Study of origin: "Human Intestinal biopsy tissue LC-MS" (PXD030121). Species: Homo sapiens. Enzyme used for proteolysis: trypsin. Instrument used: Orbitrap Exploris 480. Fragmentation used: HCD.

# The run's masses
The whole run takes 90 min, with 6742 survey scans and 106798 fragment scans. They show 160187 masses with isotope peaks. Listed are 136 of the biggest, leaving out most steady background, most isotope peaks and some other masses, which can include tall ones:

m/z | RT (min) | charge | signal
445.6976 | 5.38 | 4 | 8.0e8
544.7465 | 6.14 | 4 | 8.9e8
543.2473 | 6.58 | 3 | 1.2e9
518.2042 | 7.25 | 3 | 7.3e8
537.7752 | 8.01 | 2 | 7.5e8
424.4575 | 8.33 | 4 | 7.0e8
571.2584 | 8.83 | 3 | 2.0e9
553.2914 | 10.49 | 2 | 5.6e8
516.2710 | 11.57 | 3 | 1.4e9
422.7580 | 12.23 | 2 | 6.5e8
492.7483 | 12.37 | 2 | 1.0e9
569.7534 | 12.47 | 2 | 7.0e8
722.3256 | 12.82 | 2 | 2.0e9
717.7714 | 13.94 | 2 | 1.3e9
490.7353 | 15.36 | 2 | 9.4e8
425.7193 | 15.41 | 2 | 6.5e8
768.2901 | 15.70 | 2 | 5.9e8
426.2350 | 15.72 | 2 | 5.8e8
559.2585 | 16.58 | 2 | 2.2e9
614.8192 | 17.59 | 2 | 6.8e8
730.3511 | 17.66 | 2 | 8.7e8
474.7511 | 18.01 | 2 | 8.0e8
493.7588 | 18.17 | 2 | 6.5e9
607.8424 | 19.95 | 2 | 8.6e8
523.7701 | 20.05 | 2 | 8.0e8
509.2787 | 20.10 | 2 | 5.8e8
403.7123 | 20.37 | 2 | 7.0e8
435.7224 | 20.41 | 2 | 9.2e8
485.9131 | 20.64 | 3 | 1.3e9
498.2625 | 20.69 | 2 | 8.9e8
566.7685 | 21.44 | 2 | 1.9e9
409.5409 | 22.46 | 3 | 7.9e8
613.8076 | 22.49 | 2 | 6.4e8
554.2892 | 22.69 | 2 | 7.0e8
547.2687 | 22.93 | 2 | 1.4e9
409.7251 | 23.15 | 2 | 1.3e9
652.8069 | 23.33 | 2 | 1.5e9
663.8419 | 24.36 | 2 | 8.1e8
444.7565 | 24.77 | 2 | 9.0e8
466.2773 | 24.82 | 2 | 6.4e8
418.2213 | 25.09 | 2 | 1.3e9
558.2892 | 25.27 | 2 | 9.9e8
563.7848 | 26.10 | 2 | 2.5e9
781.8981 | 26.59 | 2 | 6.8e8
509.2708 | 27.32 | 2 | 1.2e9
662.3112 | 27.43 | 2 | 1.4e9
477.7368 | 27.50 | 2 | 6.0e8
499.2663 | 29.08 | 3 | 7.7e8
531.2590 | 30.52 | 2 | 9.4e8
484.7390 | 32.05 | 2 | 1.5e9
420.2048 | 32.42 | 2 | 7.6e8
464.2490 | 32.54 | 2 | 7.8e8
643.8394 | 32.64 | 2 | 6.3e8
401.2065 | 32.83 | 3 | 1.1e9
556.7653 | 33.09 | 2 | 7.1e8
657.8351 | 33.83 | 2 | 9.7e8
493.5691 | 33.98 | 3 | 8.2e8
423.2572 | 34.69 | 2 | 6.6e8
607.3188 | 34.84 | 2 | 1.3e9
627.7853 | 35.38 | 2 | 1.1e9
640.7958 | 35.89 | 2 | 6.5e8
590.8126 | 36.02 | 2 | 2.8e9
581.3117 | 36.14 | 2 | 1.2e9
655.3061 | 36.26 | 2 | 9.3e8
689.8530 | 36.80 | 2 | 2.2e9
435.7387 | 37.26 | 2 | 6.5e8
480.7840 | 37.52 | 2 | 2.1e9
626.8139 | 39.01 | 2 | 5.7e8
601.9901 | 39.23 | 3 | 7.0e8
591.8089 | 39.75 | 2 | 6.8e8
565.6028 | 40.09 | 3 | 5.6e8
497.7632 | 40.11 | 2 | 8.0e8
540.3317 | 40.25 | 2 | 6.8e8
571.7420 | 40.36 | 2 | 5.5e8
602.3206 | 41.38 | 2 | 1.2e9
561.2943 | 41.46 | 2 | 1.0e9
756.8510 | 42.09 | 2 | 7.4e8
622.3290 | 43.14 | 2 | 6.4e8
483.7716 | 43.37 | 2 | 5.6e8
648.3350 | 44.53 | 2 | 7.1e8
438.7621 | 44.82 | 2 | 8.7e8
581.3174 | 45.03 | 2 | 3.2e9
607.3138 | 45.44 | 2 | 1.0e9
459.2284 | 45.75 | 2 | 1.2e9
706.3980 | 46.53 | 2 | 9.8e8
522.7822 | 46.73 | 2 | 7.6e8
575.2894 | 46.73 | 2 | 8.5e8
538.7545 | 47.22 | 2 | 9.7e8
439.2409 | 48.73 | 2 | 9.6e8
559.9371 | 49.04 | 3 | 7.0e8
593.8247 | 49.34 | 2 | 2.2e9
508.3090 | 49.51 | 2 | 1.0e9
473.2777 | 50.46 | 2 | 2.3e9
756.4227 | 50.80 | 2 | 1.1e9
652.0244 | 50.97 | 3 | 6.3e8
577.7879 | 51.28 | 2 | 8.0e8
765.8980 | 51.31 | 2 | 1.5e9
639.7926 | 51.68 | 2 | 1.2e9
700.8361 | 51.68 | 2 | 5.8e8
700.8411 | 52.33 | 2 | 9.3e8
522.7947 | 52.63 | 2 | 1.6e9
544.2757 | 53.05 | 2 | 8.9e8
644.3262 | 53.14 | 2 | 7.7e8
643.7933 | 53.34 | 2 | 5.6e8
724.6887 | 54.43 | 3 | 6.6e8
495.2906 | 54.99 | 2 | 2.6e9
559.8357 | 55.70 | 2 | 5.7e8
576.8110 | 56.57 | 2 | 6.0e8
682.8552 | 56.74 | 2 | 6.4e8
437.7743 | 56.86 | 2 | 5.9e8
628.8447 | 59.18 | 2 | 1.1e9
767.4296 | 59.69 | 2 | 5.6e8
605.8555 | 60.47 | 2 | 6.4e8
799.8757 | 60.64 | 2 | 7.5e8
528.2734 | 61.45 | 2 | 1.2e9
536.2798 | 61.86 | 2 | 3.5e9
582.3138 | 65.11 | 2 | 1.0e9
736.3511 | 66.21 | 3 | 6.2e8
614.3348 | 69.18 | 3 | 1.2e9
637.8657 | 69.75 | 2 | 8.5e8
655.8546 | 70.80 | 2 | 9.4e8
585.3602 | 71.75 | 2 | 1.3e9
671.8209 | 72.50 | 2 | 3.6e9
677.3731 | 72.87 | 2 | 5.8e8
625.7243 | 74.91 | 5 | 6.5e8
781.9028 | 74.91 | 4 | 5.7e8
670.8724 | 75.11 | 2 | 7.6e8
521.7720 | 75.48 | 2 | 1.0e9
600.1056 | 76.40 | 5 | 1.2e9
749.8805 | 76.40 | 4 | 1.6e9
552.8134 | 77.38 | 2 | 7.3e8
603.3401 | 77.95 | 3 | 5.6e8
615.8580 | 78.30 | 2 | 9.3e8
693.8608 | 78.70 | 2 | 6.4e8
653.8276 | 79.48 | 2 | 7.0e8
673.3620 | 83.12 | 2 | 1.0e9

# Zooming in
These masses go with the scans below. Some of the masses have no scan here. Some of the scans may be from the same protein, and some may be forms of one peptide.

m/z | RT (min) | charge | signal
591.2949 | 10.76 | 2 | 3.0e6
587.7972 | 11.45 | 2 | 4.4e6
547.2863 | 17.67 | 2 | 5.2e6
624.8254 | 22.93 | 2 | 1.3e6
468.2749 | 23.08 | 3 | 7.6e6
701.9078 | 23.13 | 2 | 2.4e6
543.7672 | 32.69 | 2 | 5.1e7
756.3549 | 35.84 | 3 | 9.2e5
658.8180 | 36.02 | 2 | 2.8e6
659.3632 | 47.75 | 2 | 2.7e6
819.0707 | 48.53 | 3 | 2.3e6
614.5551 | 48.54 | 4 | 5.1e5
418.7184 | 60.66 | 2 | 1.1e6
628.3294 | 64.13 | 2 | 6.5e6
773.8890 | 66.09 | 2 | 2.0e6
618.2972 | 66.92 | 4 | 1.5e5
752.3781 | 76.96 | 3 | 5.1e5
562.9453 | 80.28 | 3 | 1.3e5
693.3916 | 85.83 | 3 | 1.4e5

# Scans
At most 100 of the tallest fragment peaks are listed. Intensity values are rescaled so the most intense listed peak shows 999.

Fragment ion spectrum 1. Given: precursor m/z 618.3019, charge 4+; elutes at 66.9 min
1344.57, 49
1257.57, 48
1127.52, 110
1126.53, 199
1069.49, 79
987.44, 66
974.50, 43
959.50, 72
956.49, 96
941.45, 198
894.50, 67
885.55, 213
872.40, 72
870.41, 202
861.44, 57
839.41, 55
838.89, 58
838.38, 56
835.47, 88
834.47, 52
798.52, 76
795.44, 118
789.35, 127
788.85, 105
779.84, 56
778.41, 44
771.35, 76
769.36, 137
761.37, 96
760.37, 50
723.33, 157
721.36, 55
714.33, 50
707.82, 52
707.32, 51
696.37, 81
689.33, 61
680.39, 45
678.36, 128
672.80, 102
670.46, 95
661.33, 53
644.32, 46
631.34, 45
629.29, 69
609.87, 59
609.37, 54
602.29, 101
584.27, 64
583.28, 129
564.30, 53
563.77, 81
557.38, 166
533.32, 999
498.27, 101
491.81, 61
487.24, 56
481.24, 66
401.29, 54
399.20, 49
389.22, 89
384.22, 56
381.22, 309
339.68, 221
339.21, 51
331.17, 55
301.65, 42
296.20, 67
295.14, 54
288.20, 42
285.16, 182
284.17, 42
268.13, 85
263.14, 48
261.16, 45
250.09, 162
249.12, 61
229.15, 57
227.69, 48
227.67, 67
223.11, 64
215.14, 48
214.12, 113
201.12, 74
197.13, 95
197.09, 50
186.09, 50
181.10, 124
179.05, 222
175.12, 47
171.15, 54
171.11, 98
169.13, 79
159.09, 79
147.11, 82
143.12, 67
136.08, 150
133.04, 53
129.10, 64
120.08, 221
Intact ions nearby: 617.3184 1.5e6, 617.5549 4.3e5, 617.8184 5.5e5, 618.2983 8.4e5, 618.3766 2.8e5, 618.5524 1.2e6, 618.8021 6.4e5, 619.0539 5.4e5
Peak identities: y1-H2O 129.10, y1 147.11, Imm-W 159.09, b2-NH3 197.09, b2 214.12, b3-NH3 268.13, y2 284.17, b3 285.16, y3 381.22, b4 384.22, b5-NH3 481.24, b5 498.27, y10++ 563.77, y5 583.28, y11++ 629.29, y12++ 672.80, b7-H2O 678.36, b7 696.37, y13-H2O++ 714.33, y13++ 723.33, y6 769.36, b8-NH3 778.41, y14-H2O++ 779.84, y14++ 788.85, y14++ 13C 789.35, b8 795.44, y15++ 838.38, y7 870.41, b9 894.50, y8 941.45, y9 1069.49, y10 1126.53, y11 1257.57
Candidates:
1. VNAVNPTVVMTSMGQATWSDPHK (prob. 0.99)
Source protein: L-xylulose reductase (DCXR, Q7Z4W1)

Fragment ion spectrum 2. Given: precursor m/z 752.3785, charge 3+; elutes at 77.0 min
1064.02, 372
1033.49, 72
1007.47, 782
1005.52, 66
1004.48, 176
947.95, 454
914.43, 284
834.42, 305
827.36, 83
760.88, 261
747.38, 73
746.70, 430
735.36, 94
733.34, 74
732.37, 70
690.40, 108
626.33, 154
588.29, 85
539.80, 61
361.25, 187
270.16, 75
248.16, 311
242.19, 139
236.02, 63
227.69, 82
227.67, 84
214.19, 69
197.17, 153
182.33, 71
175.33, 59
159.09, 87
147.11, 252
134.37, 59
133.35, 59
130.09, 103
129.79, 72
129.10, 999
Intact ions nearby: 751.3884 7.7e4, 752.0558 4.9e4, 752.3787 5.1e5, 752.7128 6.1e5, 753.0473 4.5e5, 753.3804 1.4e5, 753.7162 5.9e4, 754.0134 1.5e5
Peak identities: y1-H2O 129.10, y1-NH3 130.09, y1 147.11, Imm-W 159.09, a2 214.19, b2 242.19, y2 248.16, y3 361.25, b4 588.29, y12++ 626.33, precursor-NH3+++ 746.70, y15++ 760.88, y16++ 834.42, y17++ 914.43, b17++ 947.95, y18++ 1007.47, y19++ 1064.02
Candidates:
1. KIWC[+57.0215]FGPDGTGPNILTDITK, carrying a sodium ion in place of a proton (+21.982 Da) at an undetermined site (prob. 0.90)
Source protein: Elongation factor 2 (EEF2, P13639)

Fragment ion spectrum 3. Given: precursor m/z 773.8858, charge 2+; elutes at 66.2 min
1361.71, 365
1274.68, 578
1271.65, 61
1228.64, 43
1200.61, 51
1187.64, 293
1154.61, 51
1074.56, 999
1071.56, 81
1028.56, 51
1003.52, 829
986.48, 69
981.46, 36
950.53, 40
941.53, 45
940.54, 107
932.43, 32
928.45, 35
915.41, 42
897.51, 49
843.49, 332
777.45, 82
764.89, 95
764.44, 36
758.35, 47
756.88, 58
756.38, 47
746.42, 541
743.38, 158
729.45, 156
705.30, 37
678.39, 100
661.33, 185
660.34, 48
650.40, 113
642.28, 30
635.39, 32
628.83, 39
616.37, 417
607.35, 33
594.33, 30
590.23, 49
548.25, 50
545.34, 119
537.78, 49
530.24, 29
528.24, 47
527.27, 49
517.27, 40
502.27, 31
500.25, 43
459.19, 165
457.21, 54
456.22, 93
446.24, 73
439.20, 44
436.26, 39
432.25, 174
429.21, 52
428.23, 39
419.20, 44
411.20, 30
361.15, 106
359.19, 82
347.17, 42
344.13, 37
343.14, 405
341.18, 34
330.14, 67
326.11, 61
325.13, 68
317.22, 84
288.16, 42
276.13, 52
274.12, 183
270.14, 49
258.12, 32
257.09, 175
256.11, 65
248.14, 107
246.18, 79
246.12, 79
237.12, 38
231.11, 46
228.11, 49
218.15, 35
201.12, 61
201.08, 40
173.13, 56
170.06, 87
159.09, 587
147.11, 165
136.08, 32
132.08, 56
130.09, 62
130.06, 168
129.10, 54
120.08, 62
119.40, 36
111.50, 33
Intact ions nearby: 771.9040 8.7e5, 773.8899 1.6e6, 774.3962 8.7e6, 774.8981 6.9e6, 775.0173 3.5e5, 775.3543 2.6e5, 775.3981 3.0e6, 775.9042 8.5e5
Peak identities: Imm-F 120.08, y1-H2O 129.10, y1-NH3 130.09, Imm-Y 136.08, y1 147.11, y2-NH3 201.12, y2 218.15, a2 248.14, b2-H2O 258.12, b2 276.13, b3-NH3 330.14, b3 347.17, y4 436.26, b4-NH3 459.19, b5-NH3 590.23, y5 607.35, y6 678.39, precursor-H2O++ 764.89, y7 777.45, y8 940.54, y9 1071.56, y10 1200.61, y11 1271.65
Candidates:
1. QFAEMYVAK[+43.0058]FAAK (prob. 0.40)
Source protein: Elongation factor 2 (EEF2, P13639), if the peptide is right

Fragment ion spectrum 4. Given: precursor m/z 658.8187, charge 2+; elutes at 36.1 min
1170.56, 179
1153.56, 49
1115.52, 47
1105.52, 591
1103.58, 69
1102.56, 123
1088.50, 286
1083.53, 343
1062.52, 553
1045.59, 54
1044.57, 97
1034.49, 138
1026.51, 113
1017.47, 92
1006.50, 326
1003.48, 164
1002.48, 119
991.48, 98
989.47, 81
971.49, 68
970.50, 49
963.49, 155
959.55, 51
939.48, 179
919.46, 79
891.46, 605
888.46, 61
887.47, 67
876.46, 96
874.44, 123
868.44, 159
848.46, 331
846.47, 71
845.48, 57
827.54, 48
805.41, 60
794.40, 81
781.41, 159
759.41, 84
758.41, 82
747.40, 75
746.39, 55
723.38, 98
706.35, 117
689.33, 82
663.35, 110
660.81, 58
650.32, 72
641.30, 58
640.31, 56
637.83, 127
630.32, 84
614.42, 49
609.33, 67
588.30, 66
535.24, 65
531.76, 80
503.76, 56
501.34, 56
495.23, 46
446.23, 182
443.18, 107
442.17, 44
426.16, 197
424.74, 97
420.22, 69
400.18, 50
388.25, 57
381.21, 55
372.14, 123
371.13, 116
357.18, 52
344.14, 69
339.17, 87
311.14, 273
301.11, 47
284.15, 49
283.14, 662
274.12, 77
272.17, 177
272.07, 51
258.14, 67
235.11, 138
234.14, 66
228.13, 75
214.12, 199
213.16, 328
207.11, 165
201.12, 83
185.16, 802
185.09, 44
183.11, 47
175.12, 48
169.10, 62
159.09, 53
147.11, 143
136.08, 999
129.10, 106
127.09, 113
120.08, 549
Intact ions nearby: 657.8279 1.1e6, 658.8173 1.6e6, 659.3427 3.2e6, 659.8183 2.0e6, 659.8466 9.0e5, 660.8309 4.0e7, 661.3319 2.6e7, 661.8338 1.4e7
Peak identities: Imm-F 120.08, y1-H2O 129.10, Imm-Y 136.08, y1 147.11, y2 234.14, a2 283.14, b2 311.14, y3 381.21, b3 426.16, y8++ 446.23, y9-NH3++ 495.23, y9++ 503.76, y5 609.33, y6-NH3 706.35, y6 723.38, y7 794.40, y8-NH3 874.44, y8 891.46, y9-NH3 989.47, y9 1006.50, y10 1153.56
Candidates:
1. YFDPANGK[+43.0058]FSK (prob. 0.90)
Source protein: Elongation factor 2 (EEF2, P13639)

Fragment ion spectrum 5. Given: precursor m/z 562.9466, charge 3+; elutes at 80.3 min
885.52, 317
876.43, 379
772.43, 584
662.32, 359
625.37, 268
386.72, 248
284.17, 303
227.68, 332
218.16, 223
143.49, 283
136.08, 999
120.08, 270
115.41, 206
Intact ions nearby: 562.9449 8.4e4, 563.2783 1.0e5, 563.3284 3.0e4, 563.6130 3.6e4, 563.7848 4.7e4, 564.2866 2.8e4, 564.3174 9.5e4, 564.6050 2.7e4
Peak identities: Imm-F 120.08, Imm-Y 136.08, y2 284.17, y6++ 386.72, y5 625.37, y7 885.52
Candidates:
1. YNEMTYIFDLLHK (prob. 0.90)
Source protein: Spatacsin (SPG11, Q96JI7)

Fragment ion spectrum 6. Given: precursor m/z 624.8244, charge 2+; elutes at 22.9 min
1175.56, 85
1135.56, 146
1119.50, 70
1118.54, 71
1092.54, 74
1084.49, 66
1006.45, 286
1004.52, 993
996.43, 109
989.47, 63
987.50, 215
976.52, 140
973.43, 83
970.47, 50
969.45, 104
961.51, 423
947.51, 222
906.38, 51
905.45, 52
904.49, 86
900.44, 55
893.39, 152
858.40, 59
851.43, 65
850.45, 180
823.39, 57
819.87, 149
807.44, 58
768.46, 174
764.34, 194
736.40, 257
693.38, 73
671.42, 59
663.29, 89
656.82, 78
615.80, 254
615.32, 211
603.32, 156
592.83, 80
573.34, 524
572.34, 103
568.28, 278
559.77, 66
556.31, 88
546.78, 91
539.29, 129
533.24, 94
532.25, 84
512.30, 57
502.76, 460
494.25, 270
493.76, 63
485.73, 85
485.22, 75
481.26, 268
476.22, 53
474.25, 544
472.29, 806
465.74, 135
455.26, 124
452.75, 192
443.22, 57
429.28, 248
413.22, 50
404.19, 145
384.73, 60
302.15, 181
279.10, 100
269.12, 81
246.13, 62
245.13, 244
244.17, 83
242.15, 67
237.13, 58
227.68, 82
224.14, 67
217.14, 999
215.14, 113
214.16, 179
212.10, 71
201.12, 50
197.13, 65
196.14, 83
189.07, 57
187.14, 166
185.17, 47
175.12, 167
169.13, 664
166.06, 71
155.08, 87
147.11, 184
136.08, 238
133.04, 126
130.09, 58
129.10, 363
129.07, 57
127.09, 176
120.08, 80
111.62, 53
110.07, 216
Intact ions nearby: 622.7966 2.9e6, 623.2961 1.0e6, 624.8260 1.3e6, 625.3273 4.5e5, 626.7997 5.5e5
Peak identities: internal GP-CO 127.09, y1-H2O 129.10, y1-NH3 130.09, Imm-Y 136.08, y1 147.11, internal GP 155.08, internal MG 189.07, internal PN 212.10, a2 217.14, b2 245.13, internal GPN 269.12, b3 302.15, y4-NH3 455.26, y8-NH3++ 465.74, y4 472.29, y8++ 474.25, internal PNYT 476.22, y9-H2O++ 493.76, y9-NH3++ 494.25, y9++ 502.76, y5-NH3 556.31, y10-NH3++ 559.77, y10++ 568.28, y5 573.34, y6 736.40, y7 850.45, y8 947.51, y9-NH3 987.50, y9 1004.52, y10-NH3 1118.54, y10 1135.56
Candidates:
1. IMGPNYTPGK[+43.0058]K (prob. 0.75)
Source protein: Elongation factor 2 (EEF2, P13639), if the peptide is right

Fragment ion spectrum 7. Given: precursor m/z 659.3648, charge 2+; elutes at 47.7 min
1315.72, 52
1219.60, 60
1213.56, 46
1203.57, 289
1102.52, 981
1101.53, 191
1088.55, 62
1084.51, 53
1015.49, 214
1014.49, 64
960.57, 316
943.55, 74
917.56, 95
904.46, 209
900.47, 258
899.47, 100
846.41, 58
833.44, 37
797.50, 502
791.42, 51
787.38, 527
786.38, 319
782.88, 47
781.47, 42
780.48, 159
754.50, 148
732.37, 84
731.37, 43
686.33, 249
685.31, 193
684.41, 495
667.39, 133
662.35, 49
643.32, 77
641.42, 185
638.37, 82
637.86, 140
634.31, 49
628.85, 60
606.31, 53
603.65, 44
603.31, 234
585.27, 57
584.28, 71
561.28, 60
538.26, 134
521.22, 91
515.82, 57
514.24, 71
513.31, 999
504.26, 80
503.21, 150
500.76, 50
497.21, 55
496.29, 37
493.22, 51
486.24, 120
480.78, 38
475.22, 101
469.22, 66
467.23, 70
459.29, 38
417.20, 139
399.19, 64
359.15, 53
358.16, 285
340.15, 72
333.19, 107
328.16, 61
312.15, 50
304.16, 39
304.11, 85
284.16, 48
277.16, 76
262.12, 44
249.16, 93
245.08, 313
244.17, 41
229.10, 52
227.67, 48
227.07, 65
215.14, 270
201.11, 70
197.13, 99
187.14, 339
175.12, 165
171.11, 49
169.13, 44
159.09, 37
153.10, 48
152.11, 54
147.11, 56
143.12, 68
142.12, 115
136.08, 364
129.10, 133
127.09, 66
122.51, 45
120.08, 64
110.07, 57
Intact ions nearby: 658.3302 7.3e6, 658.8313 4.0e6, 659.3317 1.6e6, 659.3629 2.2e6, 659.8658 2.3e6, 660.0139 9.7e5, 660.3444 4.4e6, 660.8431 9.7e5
Peak identities: Imm-Y 136.08, y1 175.12, b2-H2O 227.07, b2 245.08, b3-H2O 340.15, b3 358.16, y7++ 480.78, y4-NH3 496.29, b4-H2O 503.21, y4 513.31, b4 521.22, a5 606.31, b5 634.31, y5-NH3 667.39, y5 684.41, y6-NH3 780.48, y6 797.50, y7 960.57
Candidates:
1. EDLYLK[+43.0058]PIQR (prob. 0.90)
Source protein: Elongation factor 2 (EEF2, P13639)

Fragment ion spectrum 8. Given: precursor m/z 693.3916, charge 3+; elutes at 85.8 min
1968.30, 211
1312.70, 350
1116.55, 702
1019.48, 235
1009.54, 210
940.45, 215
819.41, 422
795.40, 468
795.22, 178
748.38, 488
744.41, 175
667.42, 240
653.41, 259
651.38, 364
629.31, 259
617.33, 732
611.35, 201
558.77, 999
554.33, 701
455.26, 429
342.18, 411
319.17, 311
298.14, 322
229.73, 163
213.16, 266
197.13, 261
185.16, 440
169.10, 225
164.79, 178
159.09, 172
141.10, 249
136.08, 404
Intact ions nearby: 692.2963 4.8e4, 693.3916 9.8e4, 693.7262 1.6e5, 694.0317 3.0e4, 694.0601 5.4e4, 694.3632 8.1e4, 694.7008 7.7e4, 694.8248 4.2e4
Peak identities: internal PA-CO 141.10, internal PA 169.10, a2 185.16, internal VP 197.13, b2 213.16, internal PAE 298.14, y3 319.17, internal LPM 342.18, internal LPML 455.26, b5 554.33, y11++ 558.77, y6 617.33, internal PMLLVP 651.38, b6 667.42, y7 748.38, y8 819.41, y10 1019.48, y11 1116.55
Candidates:
1. VLPMLLVPVPAEAMGQLGSR (prob. 0.90)
Source protein: Spatacsin (SPG11, Q96JI7)

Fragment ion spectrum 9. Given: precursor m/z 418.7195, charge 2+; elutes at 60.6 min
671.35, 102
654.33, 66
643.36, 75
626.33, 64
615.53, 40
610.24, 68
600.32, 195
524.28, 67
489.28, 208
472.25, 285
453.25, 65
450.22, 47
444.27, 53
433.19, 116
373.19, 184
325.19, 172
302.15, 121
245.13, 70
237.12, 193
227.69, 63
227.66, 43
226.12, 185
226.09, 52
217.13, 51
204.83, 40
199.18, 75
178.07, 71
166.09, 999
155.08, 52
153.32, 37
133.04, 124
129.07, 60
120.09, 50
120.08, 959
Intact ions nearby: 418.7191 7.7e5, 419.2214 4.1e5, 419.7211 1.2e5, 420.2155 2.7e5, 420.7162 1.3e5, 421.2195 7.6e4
Peak identities: Imm-F 120.08, y1 166.09, a2 217.13, internal PQ 226.12, y2 237.12, b2 245.13, internal PQV 325.19, b3 373.19, internal PQVQ 453.25, b4 472.25, internal PQVQA 524.28, b5 600.32, a6 643.36, b6-NH3 654.33, b6 671.35
Candidates:
1. FPQVQAF (prob. 0.95)
Source protein: Selenoprotein F (SELENOF, O60613)

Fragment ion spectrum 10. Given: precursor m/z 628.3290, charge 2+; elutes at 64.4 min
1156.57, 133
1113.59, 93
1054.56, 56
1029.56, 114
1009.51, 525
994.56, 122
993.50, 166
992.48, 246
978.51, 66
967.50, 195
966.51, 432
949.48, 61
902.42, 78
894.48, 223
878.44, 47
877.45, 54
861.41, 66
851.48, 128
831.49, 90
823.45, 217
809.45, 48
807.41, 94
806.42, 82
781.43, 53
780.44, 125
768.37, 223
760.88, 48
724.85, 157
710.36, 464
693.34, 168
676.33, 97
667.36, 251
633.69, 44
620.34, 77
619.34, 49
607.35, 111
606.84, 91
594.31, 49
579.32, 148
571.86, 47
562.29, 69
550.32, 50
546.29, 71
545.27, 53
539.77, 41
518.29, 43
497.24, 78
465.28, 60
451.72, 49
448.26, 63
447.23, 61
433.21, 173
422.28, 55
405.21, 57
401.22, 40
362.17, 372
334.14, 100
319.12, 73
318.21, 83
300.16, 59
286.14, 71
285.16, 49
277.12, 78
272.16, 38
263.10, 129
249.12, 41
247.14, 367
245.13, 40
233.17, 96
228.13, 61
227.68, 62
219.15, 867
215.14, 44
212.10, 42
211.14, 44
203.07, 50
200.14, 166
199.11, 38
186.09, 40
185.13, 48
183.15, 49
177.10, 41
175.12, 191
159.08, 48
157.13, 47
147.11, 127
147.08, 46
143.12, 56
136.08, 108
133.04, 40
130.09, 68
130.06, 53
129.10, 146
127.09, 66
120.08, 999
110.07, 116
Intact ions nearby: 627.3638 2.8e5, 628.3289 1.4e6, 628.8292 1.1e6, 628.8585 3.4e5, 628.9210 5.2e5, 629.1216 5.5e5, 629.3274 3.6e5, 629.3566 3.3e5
Peak identities: Imm-F 120.08, y1-H2O 129.10, y1-NH3 130.09, y1 147.11, internal AI-CO 157.13, internal AI 185.13, a2 219.15, internal IM 245.13, b2 247.14, internal FD 263.10, internal DAI 300.16, y2 318.21, internal FDA 334.14, b3 362.17, a4 405.21, b4 433.21, y3 465.28, b5 546.29, y4 579.32, y5-NH3 693.34, y5 710.36, y6-NH3 806.42, y6 823.45, y7 894.48, y8-NH3 992.48, y8 1009.51, y9 1156.57
Candidates:
1. VFDAIMNFK[+43.0058]K (prob. 0.90)
Source protein: Elongation factor 2 (EEF2, P13639)

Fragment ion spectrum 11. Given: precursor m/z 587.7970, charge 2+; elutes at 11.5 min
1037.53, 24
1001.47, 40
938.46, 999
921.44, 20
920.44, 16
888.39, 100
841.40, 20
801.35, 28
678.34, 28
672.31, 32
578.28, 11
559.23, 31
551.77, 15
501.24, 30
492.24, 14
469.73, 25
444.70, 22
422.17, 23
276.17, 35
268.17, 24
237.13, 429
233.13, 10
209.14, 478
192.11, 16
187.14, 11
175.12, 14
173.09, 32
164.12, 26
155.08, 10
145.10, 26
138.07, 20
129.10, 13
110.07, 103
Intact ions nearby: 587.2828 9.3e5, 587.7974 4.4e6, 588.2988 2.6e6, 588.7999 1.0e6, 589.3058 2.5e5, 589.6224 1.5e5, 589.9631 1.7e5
Peak identities: Imm-H 110.07, y1 175.12, a2 209.14, b2 237.13, y2 276.17, y8++ 469.73, y4 492.24, y6 678.34, y7 841.40, y8-H2O 920.44, y8 938.46, y9 1037.53
Candidates:
1. HVPYSVSETR (prob. 0.99)
Source protein: Protein canopy homolog 4 (CNPY4, Q8N129)

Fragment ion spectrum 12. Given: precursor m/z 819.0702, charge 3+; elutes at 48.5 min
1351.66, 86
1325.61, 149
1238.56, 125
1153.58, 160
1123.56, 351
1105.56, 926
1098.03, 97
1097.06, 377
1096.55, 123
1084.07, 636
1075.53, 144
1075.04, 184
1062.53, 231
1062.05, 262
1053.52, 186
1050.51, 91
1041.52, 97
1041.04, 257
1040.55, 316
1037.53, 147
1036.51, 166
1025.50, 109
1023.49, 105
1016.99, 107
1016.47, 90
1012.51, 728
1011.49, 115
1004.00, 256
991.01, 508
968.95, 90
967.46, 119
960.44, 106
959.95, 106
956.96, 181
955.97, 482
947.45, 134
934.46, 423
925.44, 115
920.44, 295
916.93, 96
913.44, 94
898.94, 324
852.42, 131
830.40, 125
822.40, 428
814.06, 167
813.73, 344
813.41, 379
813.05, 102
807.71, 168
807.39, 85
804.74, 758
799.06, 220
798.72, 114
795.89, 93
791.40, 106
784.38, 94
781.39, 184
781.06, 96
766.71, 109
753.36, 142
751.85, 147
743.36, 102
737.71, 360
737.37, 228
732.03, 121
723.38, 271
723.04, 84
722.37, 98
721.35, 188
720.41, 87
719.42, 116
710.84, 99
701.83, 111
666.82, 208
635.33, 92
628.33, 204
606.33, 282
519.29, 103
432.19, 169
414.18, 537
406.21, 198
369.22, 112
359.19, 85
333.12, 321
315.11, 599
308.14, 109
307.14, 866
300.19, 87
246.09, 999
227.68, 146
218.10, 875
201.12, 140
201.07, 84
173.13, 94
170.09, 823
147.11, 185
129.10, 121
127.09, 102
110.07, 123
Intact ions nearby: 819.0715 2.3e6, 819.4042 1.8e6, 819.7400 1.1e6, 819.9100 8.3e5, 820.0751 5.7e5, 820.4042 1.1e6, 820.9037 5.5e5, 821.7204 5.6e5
Peak identities: Imm-H 110.07, y1-H2O 129.10, y1 147.11, internal SL-CO 173.13, internal SL 201.12, a2 218.10, b2 246.09, internal SVI 300.19, y2 307.14, b3-H2O 315.11, b3 333.12, y3 406.21, b4-H2O 414.18, b4 432.19, y4 519.29, y5 606.33, b12++ 666.82, b13-NH3++ 701.83, y6 721.35, y20+++ 737.37, b14-H2O++ 751.85, b7 753.36, y21+++ 781.06, y21+++ 13C 781.39, precursor-H2O+++ 813.05, precursor-NH3+++ 813.41, y7 822.40, b8 852.42, b17-NH3++ 916.93, y16++ 920.44, b17++ 925.44, y17-NH3++ 947.45, y17++ 955.97, b18-H2O++ 959.95, b18-NH3++ 960.44, b9 967.46, b18++ 968.95, y18-NH3++ 1004.00, y18++ 1012.51, b19-H2O++ 1016.47, b19-NH3++ 1016.99, b19++ 1025.50, y9 1036.51, y19-NH3++ 1053.52, y19++ 1062.05, b20++ 1075.04, y20-H2O++ 1096.55, y20-NH3++ 1097.06, y20++ 1105.56, y10 1123.56, y12 1351.66
Candidates:
1. NMSVIAHVDHGK[+43.0058]STLTDSLVC[+57.0215]K (prob. 0.85)
Source protein: Elongation factor 2 (EEF2, P13639)

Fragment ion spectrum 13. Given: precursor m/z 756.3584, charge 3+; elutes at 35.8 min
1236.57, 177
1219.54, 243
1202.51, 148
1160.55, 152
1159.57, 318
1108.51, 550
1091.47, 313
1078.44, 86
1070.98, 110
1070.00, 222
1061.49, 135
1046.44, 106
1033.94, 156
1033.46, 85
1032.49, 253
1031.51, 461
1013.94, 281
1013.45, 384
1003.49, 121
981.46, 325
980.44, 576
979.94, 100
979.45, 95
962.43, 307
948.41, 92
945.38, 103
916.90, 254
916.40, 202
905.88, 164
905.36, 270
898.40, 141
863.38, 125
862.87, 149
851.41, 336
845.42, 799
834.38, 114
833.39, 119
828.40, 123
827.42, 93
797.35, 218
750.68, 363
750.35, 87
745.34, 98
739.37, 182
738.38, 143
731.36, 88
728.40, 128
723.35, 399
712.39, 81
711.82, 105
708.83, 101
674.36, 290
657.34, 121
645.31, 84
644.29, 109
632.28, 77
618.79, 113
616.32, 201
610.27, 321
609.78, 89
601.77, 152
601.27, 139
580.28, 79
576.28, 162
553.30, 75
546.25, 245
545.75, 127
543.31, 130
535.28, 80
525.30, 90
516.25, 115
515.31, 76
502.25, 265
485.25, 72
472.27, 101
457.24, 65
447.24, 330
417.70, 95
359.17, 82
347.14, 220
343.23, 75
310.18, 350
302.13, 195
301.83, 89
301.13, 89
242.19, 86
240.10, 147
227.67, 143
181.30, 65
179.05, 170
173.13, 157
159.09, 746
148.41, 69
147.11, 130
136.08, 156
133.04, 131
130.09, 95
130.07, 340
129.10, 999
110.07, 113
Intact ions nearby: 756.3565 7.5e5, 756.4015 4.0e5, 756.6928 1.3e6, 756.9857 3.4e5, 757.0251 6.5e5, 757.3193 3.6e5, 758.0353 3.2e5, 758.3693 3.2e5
Peak identities: Imm-H 110.07, y1-H2O 129.10, y1-NH3 130.09, Imm-Y 136.08, y1 147.11, Imm-W 159.09, b2 242.19, internal HY 301.13, internal TEA 302.13, y2 310.18, b3 343.23, y6-NH3++ 417.70, y3 447.24, b4 472.27, b10++ 516.25, b5-H2O 525.30, b5 543.31, y8-H2O++ 545.75, y8-NH3++ 546.25, y4 576.28, b11++ 580.28, y9-H2O++ 609.78, y9-NH3++ 610.27, y9++ 618.79, b6 674.36, b13++ 708.83, y10++ 711.82, y5 723.35, b7 731.36, precursor-H2O+++ 750.35, precursor-NH3+++ 750.68, y13++ 797.35, b9-H2O 827.42, b9-NH3 828.40, y6-H2O 833.39, y6-NH3 834.38, b9 845.42, y6 851.41, y14++ 862.87, y15++ 898.40, y7-H2O 962.43, b17++ 979.45, y7 980.44, y17++ 1013.45, b10 1031.51, y18-NH3++ 1061.49, y18++ 1070.00, y8-NH3 1091.47, y8 1108.51, b11 1159.57, y9-NH3 1219.54, y9 1236.57
Candidates:
1. KLTEAMGGGWQQEQFEHYK (prob. 0.99)
Source protein: Switch-associated protein 70 (SWAP70, Q9UH65)

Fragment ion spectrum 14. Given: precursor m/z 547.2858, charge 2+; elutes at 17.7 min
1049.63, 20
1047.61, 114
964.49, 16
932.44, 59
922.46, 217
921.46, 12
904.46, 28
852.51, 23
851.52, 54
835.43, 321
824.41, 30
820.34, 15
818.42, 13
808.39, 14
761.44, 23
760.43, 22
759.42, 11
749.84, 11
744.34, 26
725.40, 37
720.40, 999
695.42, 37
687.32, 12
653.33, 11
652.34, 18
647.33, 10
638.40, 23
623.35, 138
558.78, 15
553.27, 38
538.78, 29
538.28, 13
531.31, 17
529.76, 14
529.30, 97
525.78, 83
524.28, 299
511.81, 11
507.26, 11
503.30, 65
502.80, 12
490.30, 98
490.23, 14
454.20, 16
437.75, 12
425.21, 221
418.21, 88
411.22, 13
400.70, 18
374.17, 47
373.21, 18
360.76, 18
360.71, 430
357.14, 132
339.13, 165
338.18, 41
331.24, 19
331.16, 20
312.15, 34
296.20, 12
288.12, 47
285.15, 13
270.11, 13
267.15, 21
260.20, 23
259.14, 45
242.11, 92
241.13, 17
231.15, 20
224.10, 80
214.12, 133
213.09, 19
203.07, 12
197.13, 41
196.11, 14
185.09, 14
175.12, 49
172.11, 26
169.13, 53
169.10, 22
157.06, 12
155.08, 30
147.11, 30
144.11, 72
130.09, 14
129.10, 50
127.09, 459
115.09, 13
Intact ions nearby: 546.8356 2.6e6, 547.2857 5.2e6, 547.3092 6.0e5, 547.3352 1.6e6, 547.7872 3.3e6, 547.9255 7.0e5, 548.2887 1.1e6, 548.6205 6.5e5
Peak identities: a1 144.11, internal PV-CO 169.13, b1 172.11, y1 175.12, internal DP-CO 185.09, internal PV 197.13, internal SD 203.07, internal DP 213.09, a2 231.15, b2-H2O 241.13, b2-NH3 242.11, b2 259.14, internal PVV 296.20, internal DPV 312.15, y2 338.18, b3-NH3 357.14, y6++ 360.71, b3 374.17, internal DPVV 411.22, y7++ 418.21, y3 425.21, b4-NH3 454.20, y4-NH3 507.26, y4 524.28, precursor-H2O++ 538.28, precursor-NH3++ 538.78, b5-NH3 553.27, y5 623.35, y6 720.40, y7 835.43, y8-H2O 904.46, y8 922.46
Candidates:
1. [+43.0058]-KSDPVVSYR (prob. 0.50)
2. K[+43.0058]SDPVVSYR (prob. 0.35)
Source protein: Elongation factor 2 (EEF2, P13639)

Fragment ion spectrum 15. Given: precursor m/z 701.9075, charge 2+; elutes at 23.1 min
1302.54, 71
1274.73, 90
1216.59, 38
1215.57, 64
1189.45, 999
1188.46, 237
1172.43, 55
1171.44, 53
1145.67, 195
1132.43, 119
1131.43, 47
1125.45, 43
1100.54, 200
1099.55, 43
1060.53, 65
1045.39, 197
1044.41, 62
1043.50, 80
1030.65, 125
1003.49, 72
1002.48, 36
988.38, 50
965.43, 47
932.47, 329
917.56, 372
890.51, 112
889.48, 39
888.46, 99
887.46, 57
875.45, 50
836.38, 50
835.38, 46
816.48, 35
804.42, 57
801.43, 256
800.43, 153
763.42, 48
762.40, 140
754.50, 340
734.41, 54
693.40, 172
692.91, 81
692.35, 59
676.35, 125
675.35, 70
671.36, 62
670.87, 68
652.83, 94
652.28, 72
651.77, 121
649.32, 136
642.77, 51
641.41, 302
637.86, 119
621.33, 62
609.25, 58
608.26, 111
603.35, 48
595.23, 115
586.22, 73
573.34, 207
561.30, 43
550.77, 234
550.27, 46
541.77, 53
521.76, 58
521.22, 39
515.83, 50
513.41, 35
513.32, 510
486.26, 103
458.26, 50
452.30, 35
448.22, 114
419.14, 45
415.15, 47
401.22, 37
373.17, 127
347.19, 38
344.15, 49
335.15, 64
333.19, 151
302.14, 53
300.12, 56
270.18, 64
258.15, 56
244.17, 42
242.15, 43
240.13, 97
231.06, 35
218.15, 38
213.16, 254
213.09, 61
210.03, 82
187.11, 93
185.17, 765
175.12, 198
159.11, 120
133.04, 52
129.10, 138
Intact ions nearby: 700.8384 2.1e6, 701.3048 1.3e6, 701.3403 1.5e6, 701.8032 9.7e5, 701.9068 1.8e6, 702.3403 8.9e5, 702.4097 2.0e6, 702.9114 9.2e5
Peak identities: y1 175.12, b2-H2O 240.13, b2 258.15, b3 373.17, a4 458.26, b4 486.26, y4 513.32, y8++ 515.83, y9++ 573.34, a5 621.33, y10++ 637.86, y5 641.41, b5 649.32, precursor-H2O++ 692.91, precursor-NH3++ 693.40, a6 734.41, y6 754.50, b6 762.40, b7 890.51, y7 917.56, y8 1030.65, y9 1145.67, y10 1274.73
Candidates:
1. KEDLYLKPIQR (prob. 0.99)
Source protein: Elongation factor 2 (EEF2, P13639)

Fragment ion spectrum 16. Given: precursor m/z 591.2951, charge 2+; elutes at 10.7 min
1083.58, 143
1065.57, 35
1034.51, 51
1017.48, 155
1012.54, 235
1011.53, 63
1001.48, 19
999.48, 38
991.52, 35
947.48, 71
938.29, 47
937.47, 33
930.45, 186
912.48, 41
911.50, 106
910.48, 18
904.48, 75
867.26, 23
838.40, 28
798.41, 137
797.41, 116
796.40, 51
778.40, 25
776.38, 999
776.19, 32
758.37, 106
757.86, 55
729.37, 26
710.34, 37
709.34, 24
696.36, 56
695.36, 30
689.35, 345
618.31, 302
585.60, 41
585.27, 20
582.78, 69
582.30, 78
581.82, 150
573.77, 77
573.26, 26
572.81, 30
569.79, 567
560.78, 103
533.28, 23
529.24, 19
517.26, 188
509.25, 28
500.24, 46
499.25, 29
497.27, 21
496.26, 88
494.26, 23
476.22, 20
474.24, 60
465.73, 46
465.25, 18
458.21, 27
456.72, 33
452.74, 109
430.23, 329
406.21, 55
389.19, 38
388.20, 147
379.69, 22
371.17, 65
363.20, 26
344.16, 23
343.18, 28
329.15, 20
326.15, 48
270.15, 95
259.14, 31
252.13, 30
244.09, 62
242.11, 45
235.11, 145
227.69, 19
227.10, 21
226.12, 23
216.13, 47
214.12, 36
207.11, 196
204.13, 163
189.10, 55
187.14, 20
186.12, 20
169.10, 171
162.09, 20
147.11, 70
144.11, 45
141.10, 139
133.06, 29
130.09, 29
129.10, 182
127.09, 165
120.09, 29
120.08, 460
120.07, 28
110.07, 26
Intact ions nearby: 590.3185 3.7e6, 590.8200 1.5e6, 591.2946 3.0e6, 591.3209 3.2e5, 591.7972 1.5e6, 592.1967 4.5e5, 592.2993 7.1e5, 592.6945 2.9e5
Peak identities: Imm-F 120.08, y1-H2O 129.10, y1-NH3 130.09, y1 147.11, y2-H2O 186.12, y2 204.13, a2 207.11, internal PE 227.10, b2 235.11, internal SK[+43.0058] 259.14, y8-H2O++ 379.69, b3-H2O 388.20, b3 406.21, y4 430.23, y9-NH3++ 465.73, y9++ 474.24, b4-NH3 476.22, y5-H2O 499.25, y5 517.26, precursor-NH3++ 582.78, y6 618.31, y7 689.35, y8-H2O 758.37, y8 776.38, y9-NH3 930.45, y9 947.48, y10 1034.51
Candidates:
1. FSK[+43.0058]SATSPEGK (prob. 0.90)
Source protein: Elongation factor 2 (EEF2, P13639)

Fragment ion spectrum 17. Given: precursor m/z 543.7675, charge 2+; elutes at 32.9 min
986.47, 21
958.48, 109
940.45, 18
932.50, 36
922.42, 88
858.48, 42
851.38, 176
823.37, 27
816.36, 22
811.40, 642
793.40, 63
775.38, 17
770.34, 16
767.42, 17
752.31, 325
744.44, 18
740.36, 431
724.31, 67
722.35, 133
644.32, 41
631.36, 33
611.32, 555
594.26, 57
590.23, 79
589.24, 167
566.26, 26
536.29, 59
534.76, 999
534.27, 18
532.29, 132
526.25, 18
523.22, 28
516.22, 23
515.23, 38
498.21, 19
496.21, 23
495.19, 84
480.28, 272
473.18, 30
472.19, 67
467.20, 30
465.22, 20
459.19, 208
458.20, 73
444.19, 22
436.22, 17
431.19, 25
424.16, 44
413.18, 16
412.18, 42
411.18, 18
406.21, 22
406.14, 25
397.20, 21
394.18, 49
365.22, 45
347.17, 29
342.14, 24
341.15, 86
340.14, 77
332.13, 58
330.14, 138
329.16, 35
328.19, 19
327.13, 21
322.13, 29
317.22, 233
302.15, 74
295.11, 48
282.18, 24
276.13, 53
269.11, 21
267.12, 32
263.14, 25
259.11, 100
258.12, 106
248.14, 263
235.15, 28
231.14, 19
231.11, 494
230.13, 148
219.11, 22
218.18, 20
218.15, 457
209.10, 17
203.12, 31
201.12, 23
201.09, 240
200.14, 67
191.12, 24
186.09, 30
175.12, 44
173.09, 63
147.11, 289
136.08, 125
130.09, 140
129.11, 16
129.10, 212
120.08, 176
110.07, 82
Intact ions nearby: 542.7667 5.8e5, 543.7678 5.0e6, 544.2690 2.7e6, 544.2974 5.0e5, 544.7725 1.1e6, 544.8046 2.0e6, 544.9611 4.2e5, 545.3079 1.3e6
Peak identities: Imm-F 120.08, y1-H2O 129.10, y1-NH3 130.09, Imm-Y 136.08, y1 147.11, internal AE-CO 173.09, internal FA-CO 191.12, y2-H2O 200.14, internal AE 201.09, y2-NH3 201.12, y2 218.15, internal FA 219.11, internal YV-CO 235.15, a2 248.14, b2-H2O 258.12, b2-NH3 259.11, internal YV 263.14, internal MY-CO 267.12, b2 276.13, internal MY 295.11, y3 317.22, b3-H2O 329.16, b3-NH3 330.14, internal AEM 332.13, b3 347.17, internal MYV 394.18, y7-H2O++ 397.20, internal EMY-H2O 406.14, y7++ 406.21, internal EMY 424.16, b4-H2O 458.20, b4-NH3 459.19, internal MYVA 465.22, y4 480.28, internal EMYV 523.22, precursor-H2O++ 534.76, b5-H2O 589.24, b5-NH3 590.23, y5 611.32, y6-H2O 722.35, y6 740.36, b6-H2O 752.31, y7-H2O 793.40, y7 811.40, b7-H2O 851.38, b8-H2O 922.42, y8 958.48
Candidates:
1. QFAEMYVAK (prob. 0.99)
Source protein: Elongation factor 2 (EEF2, P13639)

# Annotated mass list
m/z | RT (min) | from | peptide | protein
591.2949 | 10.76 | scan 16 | FSK[+43.0058]SATSPEGK | EEF2
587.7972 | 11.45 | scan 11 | HVPYSVSETR | CNPY4
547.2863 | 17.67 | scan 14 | [+43.0058]-KSDPVVSYR (site uncertain) | EEF2
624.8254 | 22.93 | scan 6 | IMGPNYTPGK[+43.0058]K (uncertain) | EEF2, if the peptide is right
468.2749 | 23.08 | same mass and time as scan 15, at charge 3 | KEDLYLKPIQR | EEF2
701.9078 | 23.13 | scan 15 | KEDLYLKPIQR | EEF2
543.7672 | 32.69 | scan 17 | QFAEMYVAK | EEF2
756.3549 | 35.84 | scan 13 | KLTEAMGGGWQQEQFEHYK | SWAP70
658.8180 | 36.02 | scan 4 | YFDPANGK[+43.0058]FSK | EEF2
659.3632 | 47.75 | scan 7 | EDLYLK[+43.0058]PIQR | EEF2
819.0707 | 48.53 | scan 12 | NMSVIAHVDHGK[+43.0058]STLTDSLVC[+57.0215]K | EEF2
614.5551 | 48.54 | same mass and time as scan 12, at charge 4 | NMSVIAHVDHGK[+43.0058]STLTDSLVC[+57.0215]K | EEF2
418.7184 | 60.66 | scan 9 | FPQVQAF | SELENOF
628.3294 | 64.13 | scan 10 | VFDAIMNFK[+43.0058]K | EEF2
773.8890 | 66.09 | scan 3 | QFAEMYVAK[+43.0058]FAAK (only a guess) | EEF2, if the peptide is right
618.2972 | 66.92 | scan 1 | VNAVNPTVVMTSMGQATWSDPHK | DCXR
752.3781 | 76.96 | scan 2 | KIWC[+57.0215]FGPDGTGPNILTDITK + a sodium ion in place of a proton (+21.982 Da) (site open) | EEF2
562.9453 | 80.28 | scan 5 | YNEMTYIFDLLHK | SPG11
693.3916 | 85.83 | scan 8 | VLPMLLVPVPAEAMGQLGSR | SPG11

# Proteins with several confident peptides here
- Scans 2, 4, 7, 10, 12, 14, 15, 16 and 17: 9 peptides of Elongation factor 2 (EEF2, P13639). These scans cover residues 21-42, 227-235, 265-283, 300-309, 439-449, 572-580 and 648-667 of its 858 residues. Scans 3 and 6 may belong here too.
- Scans 5 and 8: 2 peptides of Spatacsin (SPG11, Q96JI7). These scans cover residues 25-44 and 2169-2181 of its 2443 residues.